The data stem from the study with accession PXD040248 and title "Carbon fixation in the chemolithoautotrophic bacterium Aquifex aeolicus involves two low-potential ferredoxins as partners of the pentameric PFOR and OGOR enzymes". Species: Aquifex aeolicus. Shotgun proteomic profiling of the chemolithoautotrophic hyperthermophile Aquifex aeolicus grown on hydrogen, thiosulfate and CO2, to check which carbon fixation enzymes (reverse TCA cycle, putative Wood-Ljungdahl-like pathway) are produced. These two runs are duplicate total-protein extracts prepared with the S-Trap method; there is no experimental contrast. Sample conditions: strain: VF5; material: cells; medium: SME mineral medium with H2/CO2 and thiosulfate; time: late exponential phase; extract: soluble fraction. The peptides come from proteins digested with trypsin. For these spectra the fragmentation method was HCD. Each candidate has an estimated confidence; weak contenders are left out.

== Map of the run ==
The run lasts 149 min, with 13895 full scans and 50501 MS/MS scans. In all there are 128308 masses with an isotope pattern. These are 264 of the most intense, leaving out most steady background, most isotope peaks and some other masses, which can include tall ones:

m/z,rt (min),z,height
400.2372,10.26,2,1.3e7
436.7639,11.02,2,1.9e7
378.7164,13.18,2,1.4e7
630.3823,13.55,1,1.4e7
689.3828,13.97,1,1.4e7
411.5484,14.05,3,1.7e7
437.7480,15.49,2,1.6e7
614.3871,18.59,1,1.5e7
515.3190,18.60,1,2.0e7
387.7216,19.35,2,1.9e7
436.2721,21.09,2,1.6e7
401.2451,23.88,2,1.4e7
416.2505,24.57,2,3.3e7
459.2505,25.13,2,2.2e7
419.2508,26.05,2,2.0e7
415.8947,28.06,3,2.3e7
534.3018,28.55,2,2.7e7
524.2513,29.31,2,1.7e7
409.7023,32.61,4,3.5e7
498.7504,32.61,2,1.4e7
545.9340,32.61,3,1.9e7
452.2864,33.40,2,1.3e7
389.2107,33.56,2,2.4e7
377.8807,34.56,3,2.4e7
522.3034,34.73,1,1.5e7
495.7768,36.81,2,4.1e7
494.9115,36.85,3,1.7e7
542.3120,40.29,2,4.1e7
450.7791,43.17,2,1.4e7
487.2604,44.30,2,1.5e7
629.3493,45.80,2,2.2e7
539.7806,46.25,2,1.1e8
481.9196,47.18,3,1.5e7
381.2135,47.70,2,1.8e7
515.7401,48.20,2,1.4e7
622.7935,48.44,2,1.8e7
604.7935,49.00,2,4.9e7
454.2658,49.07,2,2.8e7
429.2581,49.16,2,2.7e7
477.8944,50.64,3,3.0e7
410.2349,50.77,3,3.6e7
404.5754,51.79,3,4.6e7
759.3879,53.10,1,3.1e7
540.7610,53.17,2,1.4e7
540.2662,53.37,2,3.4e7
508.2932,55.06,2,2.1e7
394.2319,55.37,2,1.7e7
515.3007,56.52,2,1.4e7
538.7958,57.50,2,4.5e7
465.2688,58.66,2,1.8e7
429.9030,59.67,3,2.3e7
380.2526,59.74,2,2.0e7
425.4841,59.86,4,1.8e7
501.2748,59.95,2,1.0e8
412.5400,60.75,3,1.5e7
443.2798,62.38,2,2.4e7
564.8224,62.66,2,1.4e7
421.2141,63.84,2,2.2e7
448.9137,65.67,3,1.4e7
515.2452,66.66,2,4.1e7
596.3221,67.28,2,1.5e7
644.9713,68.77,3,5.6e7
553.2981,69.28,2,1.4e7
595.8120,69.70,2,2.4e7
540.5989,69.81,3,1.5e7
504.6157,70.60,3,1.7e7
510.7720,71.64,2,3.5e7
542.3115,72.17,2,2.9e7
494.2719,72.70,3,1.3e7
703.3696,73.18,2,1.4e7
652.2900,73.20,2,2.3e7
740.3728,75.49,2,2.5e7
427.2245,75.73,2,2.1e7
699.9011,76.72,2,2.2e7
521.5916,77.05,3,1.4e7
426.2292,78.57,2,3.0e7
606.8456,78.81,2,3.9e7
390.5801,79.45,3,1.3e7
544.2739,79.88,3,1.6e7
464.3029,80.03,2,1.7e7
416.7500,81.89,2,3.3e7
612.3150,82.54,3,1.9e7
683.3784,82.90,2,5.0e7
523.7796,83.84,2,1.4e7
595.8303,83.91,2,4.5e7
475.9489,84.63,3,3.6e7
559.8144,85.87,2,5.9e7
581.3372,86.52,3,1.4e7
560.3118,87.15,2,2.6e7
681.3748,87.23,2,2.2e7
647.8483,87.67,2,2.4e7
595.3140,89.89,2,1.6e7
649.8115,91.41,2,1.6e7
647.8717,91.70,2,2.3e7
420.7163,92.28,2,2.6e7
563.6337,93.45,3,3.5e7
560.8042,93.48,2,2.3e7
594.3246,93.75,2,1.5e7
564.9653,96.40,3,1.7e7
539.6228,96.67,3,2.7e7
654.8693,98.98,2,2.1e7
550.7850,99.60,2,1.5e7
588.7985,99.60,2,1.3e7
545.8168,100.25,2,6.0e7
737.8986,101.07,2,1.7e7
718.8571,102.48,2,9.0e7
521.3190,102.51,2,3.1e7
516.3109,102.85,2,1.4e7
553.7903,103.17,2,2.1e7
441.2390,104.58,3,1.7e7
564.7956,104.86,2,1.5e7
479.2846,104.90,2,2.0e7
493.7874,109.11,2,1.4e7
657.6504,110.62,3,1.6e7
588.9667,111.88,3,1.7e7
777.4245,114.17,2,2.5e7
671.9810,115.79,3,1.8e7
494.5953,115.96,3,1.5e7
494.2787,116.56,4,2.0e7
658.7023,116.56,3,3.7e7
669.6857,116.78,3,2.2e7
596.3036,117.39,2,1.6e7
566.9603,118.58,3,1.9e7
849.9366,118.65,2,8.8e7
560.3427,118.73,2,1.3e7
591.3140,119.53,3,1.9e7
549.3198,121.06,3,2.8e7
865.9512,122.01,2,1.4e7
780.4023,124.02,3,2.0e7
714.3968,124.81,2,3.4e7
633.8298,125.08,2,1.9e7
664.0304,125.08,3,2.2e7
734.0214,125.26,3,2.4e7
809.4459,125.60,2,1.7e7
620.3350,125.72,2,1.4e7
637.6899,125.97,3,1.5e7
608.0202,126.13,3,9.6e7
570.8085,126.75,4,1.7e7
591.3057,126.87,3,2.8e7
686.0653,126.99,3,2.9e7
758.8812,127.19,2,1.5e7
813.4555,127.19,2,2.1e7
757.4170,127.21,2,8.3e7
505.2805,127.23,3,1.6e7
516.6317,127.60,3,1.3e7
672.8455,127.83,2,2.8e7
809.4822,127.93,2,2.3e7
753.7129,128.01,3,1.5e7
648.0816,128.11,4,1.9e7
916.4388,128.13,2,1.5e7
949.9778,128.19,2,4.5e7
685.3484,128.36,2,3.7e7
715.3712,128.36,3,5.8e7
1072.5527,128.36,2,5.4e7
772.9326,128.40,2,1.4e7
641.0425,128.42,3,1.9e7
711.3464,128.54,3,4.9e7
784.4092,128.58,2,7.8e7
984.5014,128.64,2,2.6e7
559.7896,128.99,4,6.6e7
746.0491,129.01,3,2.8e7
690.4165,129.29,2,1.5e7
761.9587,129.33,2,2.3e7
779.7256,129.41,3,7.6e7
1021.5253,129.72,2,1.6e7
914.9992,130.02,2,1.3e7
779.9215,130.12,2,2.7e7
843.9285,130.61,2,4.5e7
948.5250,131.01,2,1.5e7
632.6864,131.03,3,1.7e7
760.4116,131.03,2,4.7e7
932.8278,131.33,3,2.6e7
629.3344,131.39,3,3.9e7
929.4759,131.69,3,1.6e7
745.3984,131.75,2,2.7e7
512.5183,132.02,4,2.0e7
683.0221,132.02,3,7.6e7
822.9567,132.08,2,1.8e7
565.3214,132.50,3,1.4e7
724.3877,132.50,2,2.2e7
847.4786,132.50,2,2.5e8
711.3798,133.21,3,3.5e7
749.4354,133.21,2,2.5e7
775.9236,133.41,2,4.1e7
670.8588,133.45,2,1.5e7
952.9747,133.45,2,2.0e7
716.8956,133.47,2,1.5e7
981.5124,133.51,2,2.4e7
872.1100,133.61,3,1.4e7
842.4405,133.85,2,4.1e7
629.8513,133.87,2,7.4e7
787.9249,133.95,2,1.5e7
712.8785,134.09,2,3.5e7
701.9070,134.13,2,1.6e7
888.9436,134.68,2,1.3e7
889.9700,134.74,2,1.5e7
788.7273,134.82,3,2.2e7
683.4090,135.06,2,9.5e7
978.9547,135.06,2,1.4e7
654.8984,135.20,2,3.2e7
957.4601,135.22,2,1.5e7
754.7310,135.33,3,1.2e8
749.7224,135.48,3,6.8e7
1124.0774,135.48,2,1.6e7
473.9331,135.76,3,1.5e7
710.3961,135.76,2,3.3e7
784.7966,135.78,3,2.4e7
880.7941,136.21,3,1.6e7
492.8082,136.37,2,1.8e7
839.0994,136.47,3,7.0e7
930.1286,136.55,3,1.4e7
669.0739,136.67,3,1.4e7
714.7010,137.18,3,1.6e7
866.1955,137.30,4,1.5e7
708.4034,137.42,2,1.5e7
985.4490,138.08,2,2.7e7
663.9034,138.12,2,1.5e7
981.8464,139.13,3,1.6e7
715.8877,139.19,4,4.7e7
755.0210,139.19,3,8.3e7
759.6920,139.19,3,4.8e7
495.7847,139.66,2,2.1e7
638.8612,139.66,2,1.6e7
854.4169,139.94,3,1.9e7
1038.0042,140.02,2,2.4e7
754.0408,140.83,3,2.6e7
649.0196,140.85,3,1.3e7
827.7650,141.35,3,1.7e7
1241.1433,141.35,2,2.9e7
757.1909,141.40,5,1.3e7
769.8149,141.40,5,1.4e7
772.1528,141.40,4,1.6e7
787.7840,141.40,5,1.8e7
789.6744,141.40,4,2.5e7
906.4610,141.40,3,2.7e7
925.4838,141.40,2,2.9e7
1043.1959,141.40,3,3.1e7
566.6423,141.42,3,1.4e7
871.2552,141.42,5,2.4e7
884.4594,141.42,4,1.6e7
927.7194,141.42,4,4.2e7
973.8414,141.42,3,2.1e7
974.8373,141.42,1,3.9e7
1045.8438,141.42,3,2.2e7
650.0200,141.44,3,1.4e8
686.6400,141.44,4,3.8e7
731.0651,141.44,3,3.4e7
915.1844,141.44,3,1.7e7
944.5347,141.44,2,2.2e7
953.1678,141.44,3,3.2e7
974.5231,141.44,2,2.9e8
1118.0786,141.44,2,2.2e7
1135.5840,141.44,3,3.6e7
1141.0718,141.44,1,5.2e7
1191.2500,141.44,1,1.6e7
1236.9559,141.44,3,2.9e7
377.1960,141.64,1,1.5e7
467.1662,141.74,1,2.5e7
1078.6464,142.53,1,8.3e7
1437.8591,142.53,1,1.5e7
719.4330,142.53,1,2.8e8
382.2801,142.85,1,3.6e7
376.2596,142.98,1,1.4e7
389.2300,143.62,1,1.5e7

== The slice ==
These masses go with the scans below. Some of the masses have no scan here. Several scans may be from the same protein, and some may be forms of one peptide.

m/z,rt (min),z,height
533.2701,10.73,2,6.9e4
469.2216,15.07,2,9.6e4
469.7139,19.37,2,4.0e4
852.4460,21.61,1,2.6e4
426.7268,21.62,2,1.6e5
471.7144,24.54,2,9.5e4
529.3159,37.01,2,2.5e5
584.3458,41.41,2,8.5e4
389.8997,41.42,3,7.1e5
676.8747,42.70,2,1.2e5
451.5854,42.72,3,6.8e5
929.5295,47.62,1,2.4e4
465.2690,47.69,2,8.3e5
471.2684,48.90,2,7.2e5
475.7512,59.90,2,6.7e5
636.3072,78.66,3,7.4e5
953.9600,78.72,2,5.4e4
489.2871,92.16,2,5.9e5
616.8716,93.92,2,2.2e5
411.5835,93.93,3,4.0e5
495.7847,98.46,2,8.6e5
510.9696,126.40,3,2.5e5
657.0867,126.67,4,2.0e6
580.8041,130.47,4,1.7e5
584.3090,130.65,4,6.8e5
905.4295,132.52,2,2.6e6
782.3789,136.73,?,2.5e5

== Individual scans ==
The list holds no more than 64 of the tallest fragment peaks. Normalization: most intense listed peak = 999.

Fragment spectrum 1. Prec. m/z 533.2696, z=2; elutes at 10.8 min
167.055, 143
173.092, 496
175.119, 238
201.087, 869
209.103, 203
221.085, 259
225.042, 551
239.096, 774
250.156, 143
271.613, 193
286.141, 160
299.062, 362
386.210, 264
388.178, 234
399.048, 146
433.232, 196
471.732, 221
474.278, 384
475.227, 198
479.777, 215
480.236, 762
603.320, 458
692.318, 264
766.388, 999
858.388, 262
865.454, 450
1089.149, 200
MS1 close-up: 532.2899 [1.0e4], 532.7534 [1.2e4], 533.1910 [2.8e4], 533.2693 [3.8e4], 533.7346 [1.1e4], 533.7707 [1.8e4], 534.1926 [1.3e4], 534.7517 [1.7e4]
Fragment assignments: 766.39 (y6), 201.09 (b2), 173.09 (a2), 603.32 (y5), 865.45 (y7), 474.28 (y4), 433.23 (y7^2+)
Assignment: AEVYENGRK, probability 90%
Protein: Diaminopimelate epimerase (dapF, O67693)

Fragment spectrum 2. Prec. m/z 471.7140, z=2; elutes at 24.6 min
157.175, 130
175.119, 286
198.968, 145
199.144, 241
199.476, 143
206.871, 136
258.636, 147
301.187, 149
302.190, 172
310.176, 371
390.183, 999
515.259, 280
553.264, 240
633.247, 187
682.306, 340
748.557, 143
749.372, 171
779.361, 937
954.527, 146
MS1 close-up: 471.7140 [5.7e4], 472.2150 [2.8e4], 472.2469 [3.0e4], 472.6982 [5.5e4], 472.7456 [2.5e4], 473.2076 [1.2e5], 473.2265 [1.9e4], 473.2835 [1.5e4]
Fragment assignments: 390.18 (y6^2+), 779.36 (y6), 310.18 (y2), 682.31 (y5), 553.26 (y4), 633.25 (b5)
Assignment: YPENEYK, probability 98%
Protein: Octoprenyl-diphosphate synthase (ispB, O67044)

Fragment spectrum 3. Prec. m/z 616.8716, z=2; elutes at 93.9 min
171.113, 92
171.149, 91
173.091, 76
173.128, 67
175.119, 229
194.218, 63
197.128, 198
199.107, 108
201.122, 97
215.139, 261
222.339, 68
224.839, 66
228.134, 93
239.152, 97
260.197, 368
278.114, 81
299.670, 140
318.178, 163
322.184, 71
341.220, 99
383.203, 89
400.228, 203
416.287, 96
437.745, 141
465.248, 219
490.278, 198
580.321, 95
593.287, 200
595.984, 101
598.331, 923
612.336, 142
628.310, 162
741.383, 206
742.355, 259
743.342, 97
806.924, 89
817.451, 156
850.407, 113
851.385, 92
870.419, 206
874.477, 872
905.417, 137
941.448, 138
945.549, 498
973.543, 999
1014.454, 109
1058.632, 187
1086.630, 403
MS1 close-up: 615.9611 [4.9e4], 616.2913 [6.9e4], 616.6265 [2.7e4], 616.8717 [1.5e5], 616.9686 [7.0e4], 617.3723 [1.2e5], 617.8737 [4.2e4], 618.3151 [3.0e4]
Fragment assignments: 973.54 (b9), 874.48 (b8), 945.55 (a9), 1086.63 (b10), 260.20 (y2), 400.23 (b7-18^2+), 1058.63 (a10), 817.45 (b7), 437.75 (b8^2+), 341.22 (int(LAGV)), 239.15 (b2-17), 416.29 (y4), 228.13 (int(AGV))
Assignment: VRFETLAGVIK, probability 90%
Protein: Diaminopimelate epimerase (dapF, O67693)
Probably co-isolated: KPAESVEEAYNYFGNK, charge 3, m/z 615.96; its peaks: 318.18 (y3), 465.25 (y4), 612.34 (b6), 628.31 (y5), 741.38 (b7), 742.36 (y6), 870.42 (b8), 905.42 (y7)

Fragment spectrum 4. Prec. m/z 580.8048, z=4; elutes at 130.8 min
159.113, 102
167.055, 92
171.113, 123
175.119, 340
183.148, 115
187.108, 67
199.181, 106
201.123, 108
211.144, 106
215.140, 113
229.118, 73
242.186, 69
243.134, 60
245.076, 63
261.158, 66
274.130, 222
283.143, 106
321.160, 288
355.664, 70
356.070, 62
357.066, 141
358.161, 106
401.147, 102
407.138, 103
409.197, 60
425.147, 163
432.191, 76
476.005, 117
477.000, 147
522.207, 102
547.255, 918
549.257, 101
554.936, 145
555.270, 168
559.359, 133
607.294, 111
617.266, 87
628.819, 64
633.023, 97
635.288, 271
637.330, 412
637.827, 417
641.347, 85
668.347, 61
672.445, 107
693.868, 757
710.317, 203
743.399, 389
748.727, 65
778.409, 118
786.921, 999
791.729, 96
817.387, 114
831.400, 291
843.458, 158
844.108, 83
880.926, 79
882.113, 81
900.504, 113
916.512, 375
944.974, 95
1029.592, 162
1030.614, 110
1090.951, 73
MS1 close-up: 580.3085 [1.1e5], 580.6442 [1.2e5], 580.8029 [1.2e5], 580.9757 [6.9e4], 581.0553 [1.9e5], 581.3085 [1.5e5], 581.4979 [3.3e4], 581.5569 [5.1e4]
Fragment assignments: 786.92 (y13^2+), 693.87 (y11^2+), 637.83 (y10^2+ 13C), 637.33 (y10^2+), 743.40 (y12^2+), 175.12 (y1), 635.29 (b5), 425.15 (b3), 843.46 (y14^2+), 778.41 (y13-17^2+), 817.39 (b7-18), 607.29 (a5), 358.16 (int(EEV)), 407.14 (b3-18), 522.21 (b4), 617.27 (b5-18), 628.82 (y10-17^2+)
Assignment: C[Carbamidomethyl]TYPLISVLDNLDREEVKR, probability 90%
Protein: Octoprenyl-diphosphate synthase (ispB, O67044)

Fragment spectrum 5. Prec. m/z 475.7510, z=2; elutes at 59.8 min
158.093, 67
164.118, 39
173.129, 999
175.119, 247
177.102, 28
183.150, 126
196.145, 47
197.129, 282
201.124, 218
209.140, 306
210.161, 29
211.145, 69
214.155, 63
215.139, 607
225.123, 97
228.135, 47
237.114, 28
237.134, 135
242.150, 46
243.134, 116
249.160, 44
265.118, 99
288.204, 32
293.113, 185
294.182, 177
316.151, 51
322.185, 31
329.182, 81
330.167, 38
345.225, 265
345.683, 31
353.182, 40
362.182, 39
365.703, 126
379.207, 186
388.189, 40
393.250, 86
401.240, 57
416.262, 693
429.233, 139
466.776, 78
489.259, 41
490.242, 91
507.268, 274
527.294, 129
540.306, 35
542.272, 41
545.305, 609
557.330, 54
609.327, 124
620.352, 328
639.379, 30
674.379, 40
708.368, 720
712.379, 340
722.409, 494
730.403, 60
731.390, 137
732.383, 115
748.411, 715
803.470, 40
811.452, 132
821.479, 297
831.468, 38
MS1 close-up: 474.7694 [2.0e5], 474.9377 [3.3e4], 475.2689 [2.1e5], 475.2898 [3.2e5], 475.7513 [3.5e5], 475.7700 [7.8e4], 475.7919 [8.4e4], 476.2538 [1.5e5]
Fragment assignments: 708.37 (y6), 416.26 (y4), 545.31 (y5), 215.14 (a2), 345.23 (y3), 175.12 (y1), 527.29 (y5-18), 243.13 (b2), 225.12 (b2-18), 158.09 (y1-17), 242.15 (int(AGL)), 388.19 (b3-18), 288.20 (y2), 345.68 (y6-18^2+)
Assignment: ELYEAGLR, probability 99%
Protein: Octoprenyl-diphosphate synthase (ispB, O67044)
Probably co-isolated: TVQIQGFR, charge 2, m/z 474.77; its peaks: 201.12 (b2), 329.18 (b3), 379.21 (y3), 507.27 (y4), 620.35 (y5), 748.41 (y6)

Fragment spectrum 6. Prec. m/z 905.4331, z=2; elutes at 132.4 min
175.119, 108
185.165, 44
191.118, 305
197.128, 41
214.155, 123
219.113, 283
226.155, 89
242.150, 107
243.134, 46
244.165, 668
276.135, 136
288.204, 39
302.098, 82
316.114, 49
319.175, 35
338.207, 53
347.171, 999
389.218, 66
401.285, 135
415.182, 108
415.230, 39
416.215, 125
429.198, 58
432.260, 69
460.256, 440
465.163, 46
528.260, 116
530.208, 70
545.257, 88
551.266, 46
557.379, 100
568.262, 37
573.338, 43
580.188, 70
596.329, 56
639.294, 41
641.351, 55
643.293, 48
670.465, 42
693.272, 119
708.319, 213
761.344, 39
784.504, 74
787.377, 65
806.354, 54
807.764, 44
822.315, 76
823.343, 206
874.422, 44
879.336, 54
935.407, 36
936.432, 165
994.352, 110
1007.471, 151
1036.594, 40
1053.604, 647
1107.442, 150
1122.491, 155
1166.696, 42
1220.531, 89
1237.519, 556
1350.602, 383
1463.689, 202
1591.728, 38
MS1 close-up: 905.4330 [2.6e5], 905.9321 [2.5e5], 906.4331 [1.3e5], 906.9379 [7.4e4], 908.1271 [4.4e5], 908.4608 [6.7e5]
Fragment assignments: 347.17 (b3), 244.17 (y2), 1237.52 (y11), 460.26 (b4), 1350.60 (y12), 191.12 (a2), 219.11 (b2), 708.32 (y6), 823.34 (y7), 1463.69 (y13), 936.43 (y8), 1122.49 (y10), 1007.47 (y9), 276.14 (int(FQ)), 416.22 (y4), 214.16 (int(QL-28)), 415.18 (int(IDDA)), 242.15 (int(QL)), 226.16 (y2-18), 545.26 (y5), 302.10 (int(DDA)), 432.26 (a4), 389.22 (int(FQL)), 787.38 (y14-18^2+), 465.16 (int(DYEG)), 874.42 (b8), 573.34 (b5), 1591.73 (y14), 319.18 (a3)
Assignment: AFQLIDDALDYEGDPK, probability 99%
Protein: Octoprenyl-diphosphate synthase (ispB, O67044)

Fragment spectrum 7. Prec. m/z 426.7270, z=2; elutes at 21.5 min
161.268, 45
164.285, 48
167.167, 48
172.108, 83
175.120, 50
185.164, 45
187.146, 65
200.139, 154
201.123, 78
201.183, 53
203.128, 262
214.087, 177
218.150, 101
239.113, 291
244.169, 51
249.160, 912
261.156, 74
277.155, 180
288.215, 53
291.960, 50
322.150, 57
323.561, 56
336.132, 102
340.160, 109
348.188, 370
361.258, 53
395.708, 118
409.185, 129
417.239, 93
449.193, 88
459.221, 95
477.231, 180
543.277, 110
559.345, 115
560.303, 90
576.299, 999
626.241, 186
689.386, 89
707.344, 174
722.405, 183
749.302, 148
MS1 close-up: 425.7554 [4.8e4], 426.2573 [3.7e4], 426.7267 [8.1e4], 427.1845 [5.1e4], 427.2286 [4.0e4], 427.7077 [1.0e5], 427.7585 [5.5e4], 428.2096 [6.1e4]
Fragment assignments: 576.30 (y6), 249.16 (a2), 348.19 (y4), 277.16 (b2), 477.23 (y5), 459.22 (y5-18), 689.39 (y7), 261.16 (y3)
Assignment: YIVESGGK, probability 99%
Protein: Octoprenyl-diphosphate synthase (ispB, O67044)

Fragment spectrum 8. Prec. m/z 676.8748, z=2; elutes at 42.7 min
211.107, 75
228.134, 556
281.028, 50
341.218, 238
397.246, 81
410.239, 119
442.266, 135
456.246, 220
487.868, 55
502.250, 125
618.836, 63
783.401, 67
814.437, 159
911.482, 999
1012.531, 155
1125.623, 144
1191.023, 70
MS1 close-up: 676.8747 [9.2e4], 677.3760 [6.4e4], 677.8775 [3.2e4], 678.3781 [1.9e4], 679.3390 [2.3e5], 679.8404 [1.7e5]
Fragment assignments: 911.48 (y8), 228.13 (b2), 341.22 (b3), 456.25 (y8^2+), 814.44 (y7), 1012.53 (y9), 1125.62 (y10), 442.27 (b4), 502.25 (y4), 410.24 (int(PPSK)), 211.11 (b2-17)
Assignment: VQLTPPSKPEEK, probability 90%
Protein: Diaminopimelate epimerase (dapF, O67693)

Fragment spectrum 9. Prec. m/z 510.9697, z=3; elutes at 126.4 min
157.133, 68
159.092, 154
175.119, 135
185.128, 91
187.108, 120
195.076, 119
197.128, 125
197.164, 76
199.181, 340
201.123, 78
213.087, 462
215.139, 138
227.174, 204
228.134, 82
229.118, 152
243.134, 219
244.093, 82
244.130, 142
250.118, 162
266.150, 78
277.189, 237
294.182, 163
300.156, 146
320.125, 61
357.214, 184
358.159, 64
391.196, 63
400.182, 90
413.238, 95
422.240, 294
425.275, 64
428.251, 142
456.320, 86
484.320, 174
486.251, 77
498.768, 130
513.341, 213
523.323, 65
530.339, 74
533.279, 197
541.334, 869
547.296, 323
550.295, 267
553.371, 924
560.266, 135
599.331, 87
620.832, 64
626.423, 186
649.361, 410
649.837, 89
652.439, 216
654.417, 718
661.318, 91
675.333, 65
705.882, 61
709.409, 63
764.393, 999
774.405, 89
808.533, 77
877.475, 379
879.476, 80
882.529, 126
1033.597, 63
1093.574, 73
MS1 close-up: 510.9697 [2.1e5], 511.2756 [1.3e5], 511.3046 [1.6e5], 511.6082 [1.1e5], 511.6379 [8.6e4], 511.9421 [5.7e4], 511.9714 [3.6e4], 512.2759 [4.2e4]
Fragment assignments: 764.39 (y6), 541.33 (b4), 654.42 (b5), 649.36 (y5), 877.48 (y7), 513.34 (a4), 626.42 (a5), 300.16 (b2), 175.12 (y1), 882.53 (b7), 413.24 (b3), 523.32 (b4-18)
Assignment: [Carbamidomethyl]-EILKLIDFVVER, probability 70%
Protein: Octoprenyl-diphosphate synthase (ispB, O67044), if the peptide is right

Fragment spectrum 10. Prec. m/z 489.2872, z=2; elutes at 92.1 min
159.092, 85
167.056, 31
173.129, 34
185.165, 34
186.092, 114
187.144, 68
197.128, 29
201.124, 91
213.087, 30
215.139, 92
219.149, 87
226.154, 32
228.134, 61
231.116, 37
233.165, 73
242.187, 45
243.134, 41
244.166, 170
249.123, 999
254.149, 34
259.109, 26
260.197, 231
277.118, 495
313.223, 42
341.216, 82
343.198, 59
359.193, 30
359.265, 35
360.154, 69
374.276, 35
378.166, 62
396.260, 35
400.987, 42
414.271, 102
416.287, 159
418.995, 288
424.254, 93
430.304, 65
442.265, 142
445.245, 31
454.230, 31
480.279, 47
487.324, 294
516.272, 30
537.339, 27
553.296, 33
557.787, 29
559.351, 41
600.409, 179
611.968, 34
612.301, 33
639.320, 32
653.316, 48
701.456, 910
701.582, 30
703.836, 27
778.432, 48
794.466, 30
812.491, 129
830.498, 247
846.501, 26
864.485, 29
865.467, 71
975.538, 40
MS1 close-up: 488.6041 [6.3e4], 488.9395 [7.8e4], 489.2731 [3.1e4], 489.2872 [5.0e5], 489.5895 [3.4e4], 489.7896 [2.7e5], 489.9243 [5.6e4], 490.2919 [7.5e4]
Fragment assignments: 249.12 (a2), 701.46 (y7), 277.12 (b2), 487.32 (y5), 830.50 (y8), 260.20 (y2), 600.41 (y6), 244.17 (y5^2+), 416.29 (y4), 812.49 (y8-18), 215.14 (int(TL)), 341.22 (int(LAGV)), 360.15 (b3-18), 187.14 (int(TL-28)), 378.17 (b3), 228.13 (int(AGV)), 343.20 (int(TLAG)), 480.28 (prec-18^2+), 242.19 (y2-18), 359.27 (y3), 197.13 (int(TL-18)), 259.11 (b2-18)
Assignment: FETLAGVIK, probability 99%
Protein: Diaminopimelate epimerase (dapF, O67693)

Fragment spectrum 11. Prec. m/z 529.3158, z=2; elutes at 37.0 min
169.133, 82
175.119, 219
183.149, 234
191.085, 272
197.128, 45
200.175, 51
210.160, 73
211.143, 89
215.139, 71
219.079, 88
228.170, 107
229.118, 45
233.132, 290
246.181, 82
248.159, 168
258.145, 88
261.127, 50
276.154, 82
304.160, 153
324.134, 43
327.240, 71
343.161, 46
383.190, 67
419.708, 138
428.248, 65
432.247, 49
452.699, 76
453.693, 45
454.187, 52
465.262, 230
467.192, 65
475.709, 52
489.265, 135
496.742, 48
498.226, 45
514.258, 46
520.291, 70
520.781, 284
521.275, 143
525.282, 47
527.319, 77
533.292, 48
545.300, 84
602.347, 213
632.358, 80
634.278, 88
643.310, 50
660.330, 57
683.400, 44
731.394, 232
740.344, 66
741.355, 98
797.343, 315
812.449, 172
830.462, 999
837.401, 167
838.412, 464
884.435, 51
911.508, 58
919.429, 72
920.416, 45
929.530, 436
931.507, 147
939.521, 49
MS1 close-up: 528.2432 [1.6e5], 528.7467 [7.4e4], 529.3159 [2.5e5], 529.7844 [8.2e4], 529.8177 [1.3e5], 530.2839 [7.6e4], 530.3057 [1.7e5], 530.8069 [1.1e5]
Fragment assignments: 830.46 (y8), 929.53 (y9), 731.39 (y7), 465.26 (y9^2+), 602.35 (y6), 812.45 (y8-18), 489.27 (y5), 228.17 (b2), 211.14 (b2-17), 258.15 (y2-18), 276.15 (y2), 210.16 (b2-18), 327.24 (b3), 911.51 (b9), 200.18 (a2), 432.25 (y4), 343.16 (int(GGVE)), 683.40 (b7)
Assignment: KVVELGGVEK, probability 99%
Protein: Octoprenyl-diphosphate synthase (ispB, O67044)
Probably co-isolated: KGEIVGIDTK, charge 2, m/z 530.31; its peaks: 248.16 (y2), 428.25 (b4), 527.32 (b5), 533.29 (y5), 632.36 (y6), 931.51 (y9)

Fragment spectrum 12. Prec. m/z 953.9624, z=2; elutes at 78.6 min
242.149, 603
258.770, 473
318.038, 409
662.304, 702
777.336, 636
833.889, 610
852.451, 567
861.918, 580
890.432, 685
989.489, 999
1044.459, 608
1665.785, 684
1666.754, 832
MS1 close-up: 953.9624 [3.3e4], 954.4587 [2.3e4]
Fragment assignments: 989.49 (y8), 662.30 (y5), 890.43 (y7), 1665.79 (y15), 777.34 (y6), 242.15 (b2)
Assignment: LQGSGNDFVVIDDRDEK, probability 90%
Protein: Diaminopimelate epimerase (dapF, O67693)

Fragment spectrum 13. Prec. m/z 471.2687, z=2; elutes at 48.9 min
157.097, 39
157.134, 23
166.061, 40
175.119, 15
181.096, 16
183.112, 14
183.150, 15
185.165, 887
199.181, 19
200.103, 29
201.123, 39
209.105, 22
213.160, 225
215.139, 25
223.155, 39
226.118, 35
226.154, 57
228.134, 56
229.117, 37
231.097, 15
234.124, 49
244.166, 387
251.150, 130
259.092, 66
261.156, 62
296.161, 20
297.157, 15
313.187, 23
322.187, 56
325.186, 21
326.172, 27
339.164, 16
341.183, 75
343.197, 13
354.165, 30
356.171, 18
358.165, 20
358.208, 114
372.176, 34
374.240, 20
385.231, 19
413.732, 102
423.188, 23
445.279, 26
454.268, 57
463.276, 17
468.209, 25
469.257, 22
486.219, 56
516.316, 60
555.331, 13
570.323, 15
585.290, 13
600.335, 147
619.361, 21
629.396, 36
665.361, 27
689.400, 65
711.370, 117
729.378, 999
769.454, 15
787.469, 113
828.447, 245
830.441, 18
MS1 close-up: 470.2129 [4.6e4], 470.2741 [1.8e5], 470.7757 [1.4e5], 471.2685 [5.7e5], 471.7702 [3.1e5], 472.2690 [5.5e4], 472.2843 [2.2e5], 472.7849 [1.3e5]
Fragment assignments: 729.38 (y6), 185.17 (a2), 244.17 (y2), 828.45 (y7), 213.16 (b2), 600.34 (y5), 711.37 (y6-18), 358.21 (y3), 341.18 (y3-17), 259.09 (int(EE)), 226.15 (y2-18), 454.27 (y4-17), 486.22 (int(EELN)), 228.13 (int(LN)), 201.12 (int(VE-28)), 229.12 (int(VE)), 372.18 (int(EEL)), 354.17 (int(EEL-18)), 325.19 (int(LNP)), 231.10 (int(EE-28))
Assignment: LVEELNPK, probability 99%
Protein: Octoprenyl-diphosphate synthase (ispB, O67044)

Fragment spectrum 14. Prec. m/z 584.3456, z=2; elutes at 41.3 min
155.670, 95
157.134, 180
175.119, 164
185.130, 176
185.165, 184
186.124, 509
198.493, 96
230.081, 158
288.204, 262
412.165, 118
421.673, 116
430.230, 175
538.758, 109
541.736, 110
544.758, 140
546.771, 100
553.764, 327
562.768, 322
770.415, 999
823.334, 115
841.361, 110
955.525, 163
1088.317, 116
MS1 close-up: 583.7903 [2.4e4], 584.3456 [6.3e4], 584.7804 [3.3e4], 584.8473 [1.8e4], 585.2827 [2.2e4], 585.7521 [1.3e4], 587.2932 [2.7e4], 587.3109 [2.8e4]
Fragment assignments: 770.42 (y7), 288.20 (y2), 185.17 (a2), 175.12 (y1), 955.53 (y9)
Assignment: VLGKPVGNDLR, probability 90%
Protein: Octoprenyl-diphosphate synthase (ispB, O67044)

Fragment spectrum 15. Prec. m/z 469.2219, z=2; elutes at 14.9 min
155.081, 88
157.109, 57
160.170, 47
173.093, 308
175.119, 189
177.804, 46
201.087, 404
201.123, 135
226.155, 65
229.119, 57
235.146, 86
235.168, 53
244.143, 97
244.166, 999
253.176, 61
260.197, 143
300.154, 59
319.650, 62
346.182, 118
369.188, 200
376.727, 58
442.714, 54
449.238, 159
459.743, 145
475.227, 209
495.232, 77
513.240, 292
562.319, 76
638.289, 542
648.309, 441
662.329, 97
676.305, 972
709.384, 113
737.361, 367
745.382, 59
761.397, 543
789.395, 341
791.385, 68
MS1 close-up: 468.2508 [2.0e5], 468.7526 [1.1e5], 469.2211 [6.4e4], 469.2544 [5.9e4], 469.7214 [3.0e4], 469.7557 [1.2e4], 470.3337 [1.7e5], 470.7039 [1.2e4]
Against scan 1, the neutral mass is about 128.10 Da lighter. The peaks in common include that scan's b2. Moved by the same mass, divided by the ion's charge: scan 1's y4 to 346.18 (y3 here), y5 to 475.23 (y4 here), y6 to 638.29 (y5 here), y7 to 737.36 (y6 here), y7^2+ to 369.19 (y6^2+ here).
Fragment assignments: 638.29 (y5), 201.09 (b2), 737.36 (y6), 173.09 (a2), 475.23 (y4), 369.19 (y6^2+), 175.12 (y1), 346.18 (y3), 319.65 (y5^2+), 300.15 (b3), 157.11 (y1-18)
Assignment: AEVYENGR, probability 99%
Protein: Diaminopimelate epimerase (dapF, O67693)

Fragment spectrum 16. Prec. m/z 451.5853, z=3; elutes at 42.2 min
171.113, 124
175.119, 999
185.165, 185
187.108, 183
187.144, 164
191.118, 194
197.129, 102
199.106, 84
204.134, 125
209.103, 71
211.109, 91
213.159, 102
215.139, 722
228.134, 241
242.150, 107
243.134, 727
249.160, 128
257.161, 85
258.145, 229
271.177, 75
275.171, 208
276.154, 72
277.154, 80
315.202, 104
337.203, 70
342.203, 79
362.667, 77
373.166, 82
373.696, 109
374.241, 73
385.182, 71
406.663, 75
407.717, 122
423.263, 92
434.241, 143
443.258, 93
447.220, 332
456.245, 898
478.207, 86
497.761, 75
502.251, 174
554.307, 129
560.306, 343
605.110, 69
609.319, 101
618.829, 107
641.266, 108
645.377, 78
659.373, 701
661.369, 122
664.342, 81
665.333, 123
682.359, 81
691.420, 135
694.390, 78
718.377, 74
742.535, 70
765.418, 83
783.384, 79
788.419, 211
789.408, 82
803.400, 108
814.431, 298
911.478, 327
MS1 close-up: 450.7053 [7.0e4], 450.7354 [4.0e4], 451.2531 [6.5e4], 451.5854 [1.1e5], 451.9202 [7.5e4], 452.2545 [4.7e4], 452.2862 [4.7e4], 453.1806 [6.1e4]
Same neutral mass as scan 8, in a different charge state and at about the same time. Shared peaks include that scan's b2, y4, y7, y8 and y8^2+.
Fragment assignments: 456.25 (y8^2+), 911.48 (y8), 814.43 (y7), 228.13 (b2), 258.15 (y2-18), 502.25 (y4), 554.31 (y10-18^2+), 407.72 (y7^2+), 618.83 (y11-17^2+), 211.11 (b2-17), 497.76 (y9-18^2+), 276.15 (y2)
Assignment: VQLTPPSKPEEK, probability 90%
Protein: Diaminopimelate epimerase (dapF, O67693)

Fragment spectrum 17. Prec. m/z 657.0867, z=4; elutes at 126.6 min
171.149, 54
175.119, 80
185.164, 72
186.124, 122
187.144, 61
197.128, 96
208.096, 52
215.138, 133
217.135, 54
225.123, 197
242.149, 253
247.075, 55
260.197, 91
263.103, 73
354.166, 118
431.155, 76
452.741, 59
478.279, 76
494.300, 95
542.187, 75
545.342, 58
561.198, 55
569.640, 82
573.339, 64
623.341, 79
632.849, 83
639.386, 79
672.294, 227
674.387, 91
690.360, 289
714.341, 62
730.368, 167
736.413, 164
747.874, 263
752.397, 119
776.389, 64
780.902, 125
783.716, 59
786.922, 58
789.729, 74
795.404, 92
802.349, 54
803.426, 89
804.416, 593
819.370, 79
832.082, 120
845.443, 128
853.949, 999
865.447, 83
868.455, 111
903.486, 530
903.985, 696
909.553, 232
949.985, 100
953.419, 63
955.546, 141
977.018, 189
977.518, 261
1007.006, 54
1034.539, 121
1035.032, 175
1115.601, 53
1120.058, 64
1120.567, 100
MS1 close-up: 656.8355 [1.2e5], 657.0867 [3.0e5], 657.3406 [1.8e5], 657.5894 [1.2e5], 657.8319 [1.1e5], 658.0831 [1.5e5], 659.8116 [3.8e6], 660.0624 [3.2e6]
Fragment assignments: 853.95 (y14^2+), 903.99 (y15^2+ 13C), 804.42 (y13^2+), 903.49 (y15^2+), 690.36 (y11^2+), 747.87 (y12^2+), 977.52 (y16^2+ 13C), 242.15 (b2), 672.29 (b7), 225.12 (b2-17), 977.02 (y16^2+), 736.41 (y6), 845.44 (y14-17^2+), 1034.54 (y17^2+), 1120.57 (y19^2+ 13C), 494.30 (y4), 795.40 (y13-18^2+), 260.20 (y2), 632.85 (y10^2+), 569.64 (y14^3+), 623.34 (y5), 819.37 (b8), 263.10 (int(DF)), 1120.06 (y19^2+)
Assignment: LQGSGNDFVVIDDRDEKLESFLK isolated at M+1, probability 99%
Protein: Diaminopimelate epimerase (dapF, O67693)

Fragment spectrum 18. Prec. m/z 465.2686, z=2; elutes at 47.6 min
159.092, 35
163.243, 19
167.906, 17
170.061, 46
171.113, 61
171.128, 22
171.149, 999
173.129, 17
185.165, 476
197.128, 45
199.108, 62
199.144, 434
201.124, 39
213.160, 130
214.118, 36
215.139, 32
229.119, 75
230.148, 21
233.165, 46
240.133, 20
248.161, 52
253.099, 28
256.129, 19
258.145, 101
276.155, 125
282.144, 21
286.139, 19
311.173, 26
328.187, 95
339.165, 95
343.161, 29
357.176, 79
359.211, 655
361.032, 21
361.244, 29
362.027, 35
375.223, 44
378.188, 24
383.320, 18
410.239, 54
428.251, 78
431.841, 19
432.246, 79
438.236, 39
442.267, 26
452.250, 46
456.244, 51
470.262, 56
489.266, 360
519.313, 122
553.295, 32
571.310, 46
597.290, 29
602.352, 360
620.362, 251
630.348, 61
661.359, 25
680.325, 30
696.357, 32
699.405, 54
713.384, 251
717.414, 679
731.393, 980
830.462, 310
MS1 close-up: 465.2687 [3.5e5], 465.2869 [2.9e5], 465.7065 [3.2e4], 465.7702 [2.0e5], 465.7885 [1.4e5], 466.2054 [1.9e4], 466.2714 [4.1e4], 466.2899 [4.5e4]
Against scan 11, this peptide measures about 128.09 Da lighter. Shared peaks include that scan's y2, y4, y5, y6, y7 and y8. Moved by the same mass: scan 11's b3 to 199.14 (b2 here).
Fragment assignments: 171.15 (a2), 731.39 (y7), 199.14 (b2), 489.27 (y5), 602.35 (y6), 830.46 (y8), 713.38 (y7-18), 276.16 (y2), 258.15 (y2-18), 328.19 (b3), 357.18 (int(ELGG)), 432.25 (y4), 229.12 (int(VE)), 171.11 (int(LG)), 375.22 (y3), 201.12 (int(VE-28)), 214.12 (int(GGV)), 343.16 (int(GGVE)), 286.14 (int(GVE))
Assignment: VVELGGVEK, probability 99%
Protein: Octoprenyl-diphosphate synthase (ispB, O67044)
Probably co-isolated: VLPTGTITK, charge 2, m/z 465.29; its peaks: 213.16 (b2), 248.16 (y2), 361.24 (y3), 519.31 (y5), 620.36 (y6), 717.41 (y7)

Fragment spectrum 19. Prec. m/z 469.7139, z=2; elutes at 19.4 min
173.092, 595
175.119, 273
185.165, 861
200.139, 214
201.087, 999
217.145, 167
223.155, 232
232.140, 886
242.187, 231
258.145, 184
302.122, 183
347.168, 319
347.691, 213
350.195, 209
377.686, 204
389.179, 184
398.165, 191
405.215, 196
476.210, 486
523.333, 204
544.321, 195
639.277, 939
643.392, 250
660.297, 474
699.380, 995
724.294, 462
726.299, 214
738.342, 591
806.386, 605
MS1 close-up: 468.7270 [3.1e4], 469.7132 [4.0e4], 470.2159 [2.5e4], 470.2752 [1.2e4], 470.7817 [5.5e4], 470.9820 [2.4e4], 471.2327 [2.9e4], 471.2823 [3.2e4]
Against scan 15, this peptide measures about 0.98 Da heavier. Shared peaks include scan 15's b2 and y1. Moved by the same mass: scan 15's y3 to 347.17, y4 to 476.21, y5 to 639.28, y6 to 738.34.
Fragment assignments: 201.09 (b2), 639.28 (y5), 232.14 (y2), 173.09 (a2), 738.34 (y6), 476.21 (y4), 347.17 (y3), 175.12 (y1)
Assignment: AEVYEN[Deamidated]GR, probability 99%
Protein: Diaminopimelate epimerase (dapF, O67693)

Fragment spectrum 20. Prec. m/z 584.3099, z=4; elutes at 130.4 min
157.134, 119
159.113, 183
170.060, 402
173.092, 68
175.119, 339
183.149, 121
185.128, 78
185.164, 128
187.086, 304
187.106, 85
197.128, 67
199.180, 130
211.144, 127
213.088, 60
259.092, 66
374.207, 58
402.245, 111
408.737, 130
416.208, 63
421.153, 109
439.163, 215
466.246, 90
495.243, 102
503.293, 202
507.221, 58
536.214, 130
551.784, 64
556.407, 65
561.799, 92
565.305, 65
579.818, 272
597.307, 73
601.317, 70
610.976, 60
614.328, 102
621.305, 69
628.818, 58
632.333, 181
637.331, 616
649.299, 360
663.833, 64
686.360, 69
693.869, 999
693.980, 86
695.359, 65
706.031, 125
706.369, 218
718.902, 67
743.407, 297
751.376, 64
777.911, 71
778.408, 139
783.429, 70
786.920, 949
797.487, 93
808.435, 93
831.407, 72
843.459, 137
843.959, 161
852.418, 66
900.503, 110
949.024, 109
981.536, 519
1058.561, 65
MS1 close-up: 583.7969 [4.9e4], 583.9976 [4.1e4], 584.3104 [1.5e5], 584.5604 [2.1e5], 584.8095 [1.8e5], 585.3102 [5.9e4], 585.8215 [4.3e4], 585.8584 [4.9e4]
Compared with scan 4, this peptide measures about 14.02 Da heavier. Shared peaks include scan 4's y1, y10^2+, y11^2+, y12^2+, y13^2+ and y14^2+. Moved by the same mass: scan 4's b3 to 439.16, b4 to 536.21, b5 to 649.30.
Fragment assignments: 693.87 (y11^2+), 786.92 (y13^2+), 637.33 (y10^2+), 649.30 (b5), 175.12 (y1), 743.41 (y12^2+), 579.82 (y9^2+), 439.16 (b3), 159.11 (int(SV-28)), 843.96 (y14^2+ 13C), 778.41 (y13-17^2+), 843.46 (y14^2+), 408.74 (y6^2+), 536.21 (b4), 211.14 (int(PL)), 183.15 (int(PL-28)), 421.15 (b3-18), 466.25 (y7^2+), 187.11 (int(SV)), 831.41 (b7-18), 777.91 (y13-18^2+), 621.31 (a5), 259.09 (int(EE)), 628.82 (y10-17^2+), 374.21 (int(YPL))
Assignment: C[Propionamide]TYPLISVLDNLDREEVKR, probability 70%
Protein: Octoprenyl-diphosphate synthase (ispB, O67044), if the peptide is right

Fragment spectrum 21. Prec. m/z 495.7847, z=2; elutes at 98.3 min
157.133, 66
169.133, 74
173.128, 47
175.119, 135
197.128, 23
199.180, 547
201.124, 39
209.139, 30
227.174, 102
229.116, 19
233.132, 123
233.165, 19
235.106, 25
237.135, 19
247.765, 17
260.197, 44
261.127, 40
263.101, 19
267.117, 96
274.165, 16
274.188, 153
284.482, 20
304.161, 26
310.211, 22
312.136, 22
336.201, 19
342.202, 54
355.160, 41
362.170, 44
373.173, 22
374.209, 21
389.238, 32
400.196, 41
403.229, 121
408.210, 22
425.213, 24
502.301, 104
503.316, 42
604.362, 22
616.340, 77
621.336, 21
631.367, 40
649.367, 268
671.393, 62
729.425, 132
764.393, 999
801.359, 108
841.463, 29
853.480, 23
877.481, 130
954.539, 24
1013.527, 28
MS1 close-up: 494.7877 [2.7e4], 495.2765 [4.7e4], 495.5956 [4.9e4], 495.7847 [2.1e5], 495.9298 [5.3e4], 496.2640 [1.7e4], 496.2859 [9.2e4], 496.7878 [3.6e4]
Fragment assignments: 764.39 (y6), 199.18 (a2), 649.37 (y5), 175.12 (y1), 877.48 (y7), 403.23 (y3), 502.30 (y4), 227.17 (b2), 342.20 (b3), 362.17 (int(DFV)), 201.12 (int(ID-28)), 304.16 (y2), 235.11 (int(DF-28)), 263.10 (int(DF)), 229.12 (int(ID))
Assignment: LIDFVVER, probability 99%
Protein: Octoprenyl-diphosphate synthase (ispB, O67044)

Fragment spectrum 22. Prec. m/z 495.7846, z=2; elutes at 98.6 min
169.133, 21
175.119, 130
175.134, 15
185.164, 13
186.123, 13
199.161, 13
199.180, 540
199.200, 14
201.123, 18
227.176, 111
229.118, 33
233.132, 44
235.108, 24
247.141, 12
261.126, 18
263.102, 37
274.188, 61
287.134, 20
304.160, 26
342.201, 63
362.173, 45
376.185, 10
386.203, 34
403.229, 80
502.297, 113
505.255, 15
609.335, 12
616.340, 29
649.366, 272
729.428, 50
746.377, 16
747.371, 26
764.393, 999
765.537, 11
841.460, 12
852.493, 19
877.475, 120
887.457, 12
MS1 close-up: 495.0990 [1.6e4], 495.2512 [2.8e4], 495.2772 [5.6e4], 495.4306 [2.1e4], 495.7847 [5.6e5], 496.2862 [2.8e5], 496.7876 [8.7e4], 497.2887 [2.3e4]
Same precursor as scan 21 and at about the same time. The peaks in common include that scan's b3, y1, y2, y3, y4, y5, y6 and y7.
Fragment assignments: 764.39 (y6), 199.18 (a2), 649.37 (y5), 175.12 (y1), 877.48 (y7), 502.30 (y4), 227.18 (b2), 403.23 (y3), 342.20 (b3), 362.17 (int(DFV)), 263.10 (int(DF)), 386.20 (y3-17), 229.12 (int(ID)), 747.37 (y6-17), 304.16 (y2), 235.11 (int(DF-28)), 287.13 (y2-17), 201.12 (int(ID-28)), 746.38 (y6-18), 376.19 (int(IDF))
Assignment: LIDFVVER, probability 99%
Protein: Octoprenyl-diphosphate synthase (ispB, O67044)

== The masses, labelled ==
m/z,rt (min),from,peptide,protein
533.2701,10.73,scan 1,AEVYENGRK,dapF
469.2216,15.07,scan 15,AEVYENGR,dapF
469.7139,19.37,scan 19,AEVYEN[Deamidated]GR,dapF
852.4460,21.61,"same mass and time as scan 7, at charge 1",YIVESGGK,ispB
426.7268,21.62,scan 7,YIVESGGK,ispB
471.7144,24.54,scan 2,YPENEYK,ispB
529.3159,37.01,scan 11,KVVELGGVEK,ispB
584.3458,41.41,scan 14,VLGKPVGNDLR,ispB
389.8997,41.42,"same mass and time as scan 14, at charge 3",VLGKPVGNDLR,ispB
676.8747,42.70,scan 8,VQLTPPSKPEEK,dapF
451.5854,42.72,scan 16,VQLTPPSKPEEK,dapF
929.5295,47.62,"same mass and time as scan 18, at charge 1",VVELGGVEK,ispB
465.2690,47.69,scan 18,VVELGGVEK,ispB
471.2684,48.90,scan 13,LVEELNPK,ispB
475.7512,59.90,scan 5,ELYEAGLR,ispB
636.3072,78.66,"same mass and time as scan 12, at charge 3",LQGSGNDFVVIDDRDEK,dapF
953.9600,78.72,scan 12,LQGSGNDFVVIDDRDEK,dapF
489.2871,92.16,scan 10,FETLAGVIK,dapF
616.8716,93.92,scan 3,VRFETLAGVIK,dapF
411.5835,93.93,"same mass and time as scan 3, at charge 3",VRFETLAGVIK,dapF
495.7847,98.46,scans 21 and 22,LIDFVVER,ispB
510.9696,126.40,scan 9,[Carbamidomethyl]-EILKLIDFVVER (uncertain),"ispB, if the peptide is right"
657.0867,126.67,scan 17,LQGSGNDFVVIDDRDEKLESFLK isolated at M+1,dapF
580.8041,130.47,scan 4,C[Carbamidomethyl]TYPLISVLDNLDREEVKR,ispB
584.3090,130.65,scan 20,C[Propionamide]TYPLISVLDNLDREEVKR (uncertain),"ispB, if the peptide is right"
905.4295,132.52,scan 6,AFQLIDDALDYEGDPK,ispB
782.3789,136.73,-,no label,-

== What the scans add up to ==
- Scans 1, 3, 8, 10, 12, 15, 16, 17 and 19: 7 peptides of Diaminopimelate epimerase (dapF, O67693). These scans cover residues 6-28, 102-121 and 124-135 of its 279 residues.
- Scans 2, 4, 5, 6, 7, 11, 13, 14, 18, 21 and 22: 10 peptides of Octoprenyl-diphosphate synthase (ispB, O67044). These scans cover residues 11-18, 28-35, 182-189, 193-219, 223-241, 255-264, 283-289 and 295-302 of its 304 residues. Scans 9 and 20 may belong here too.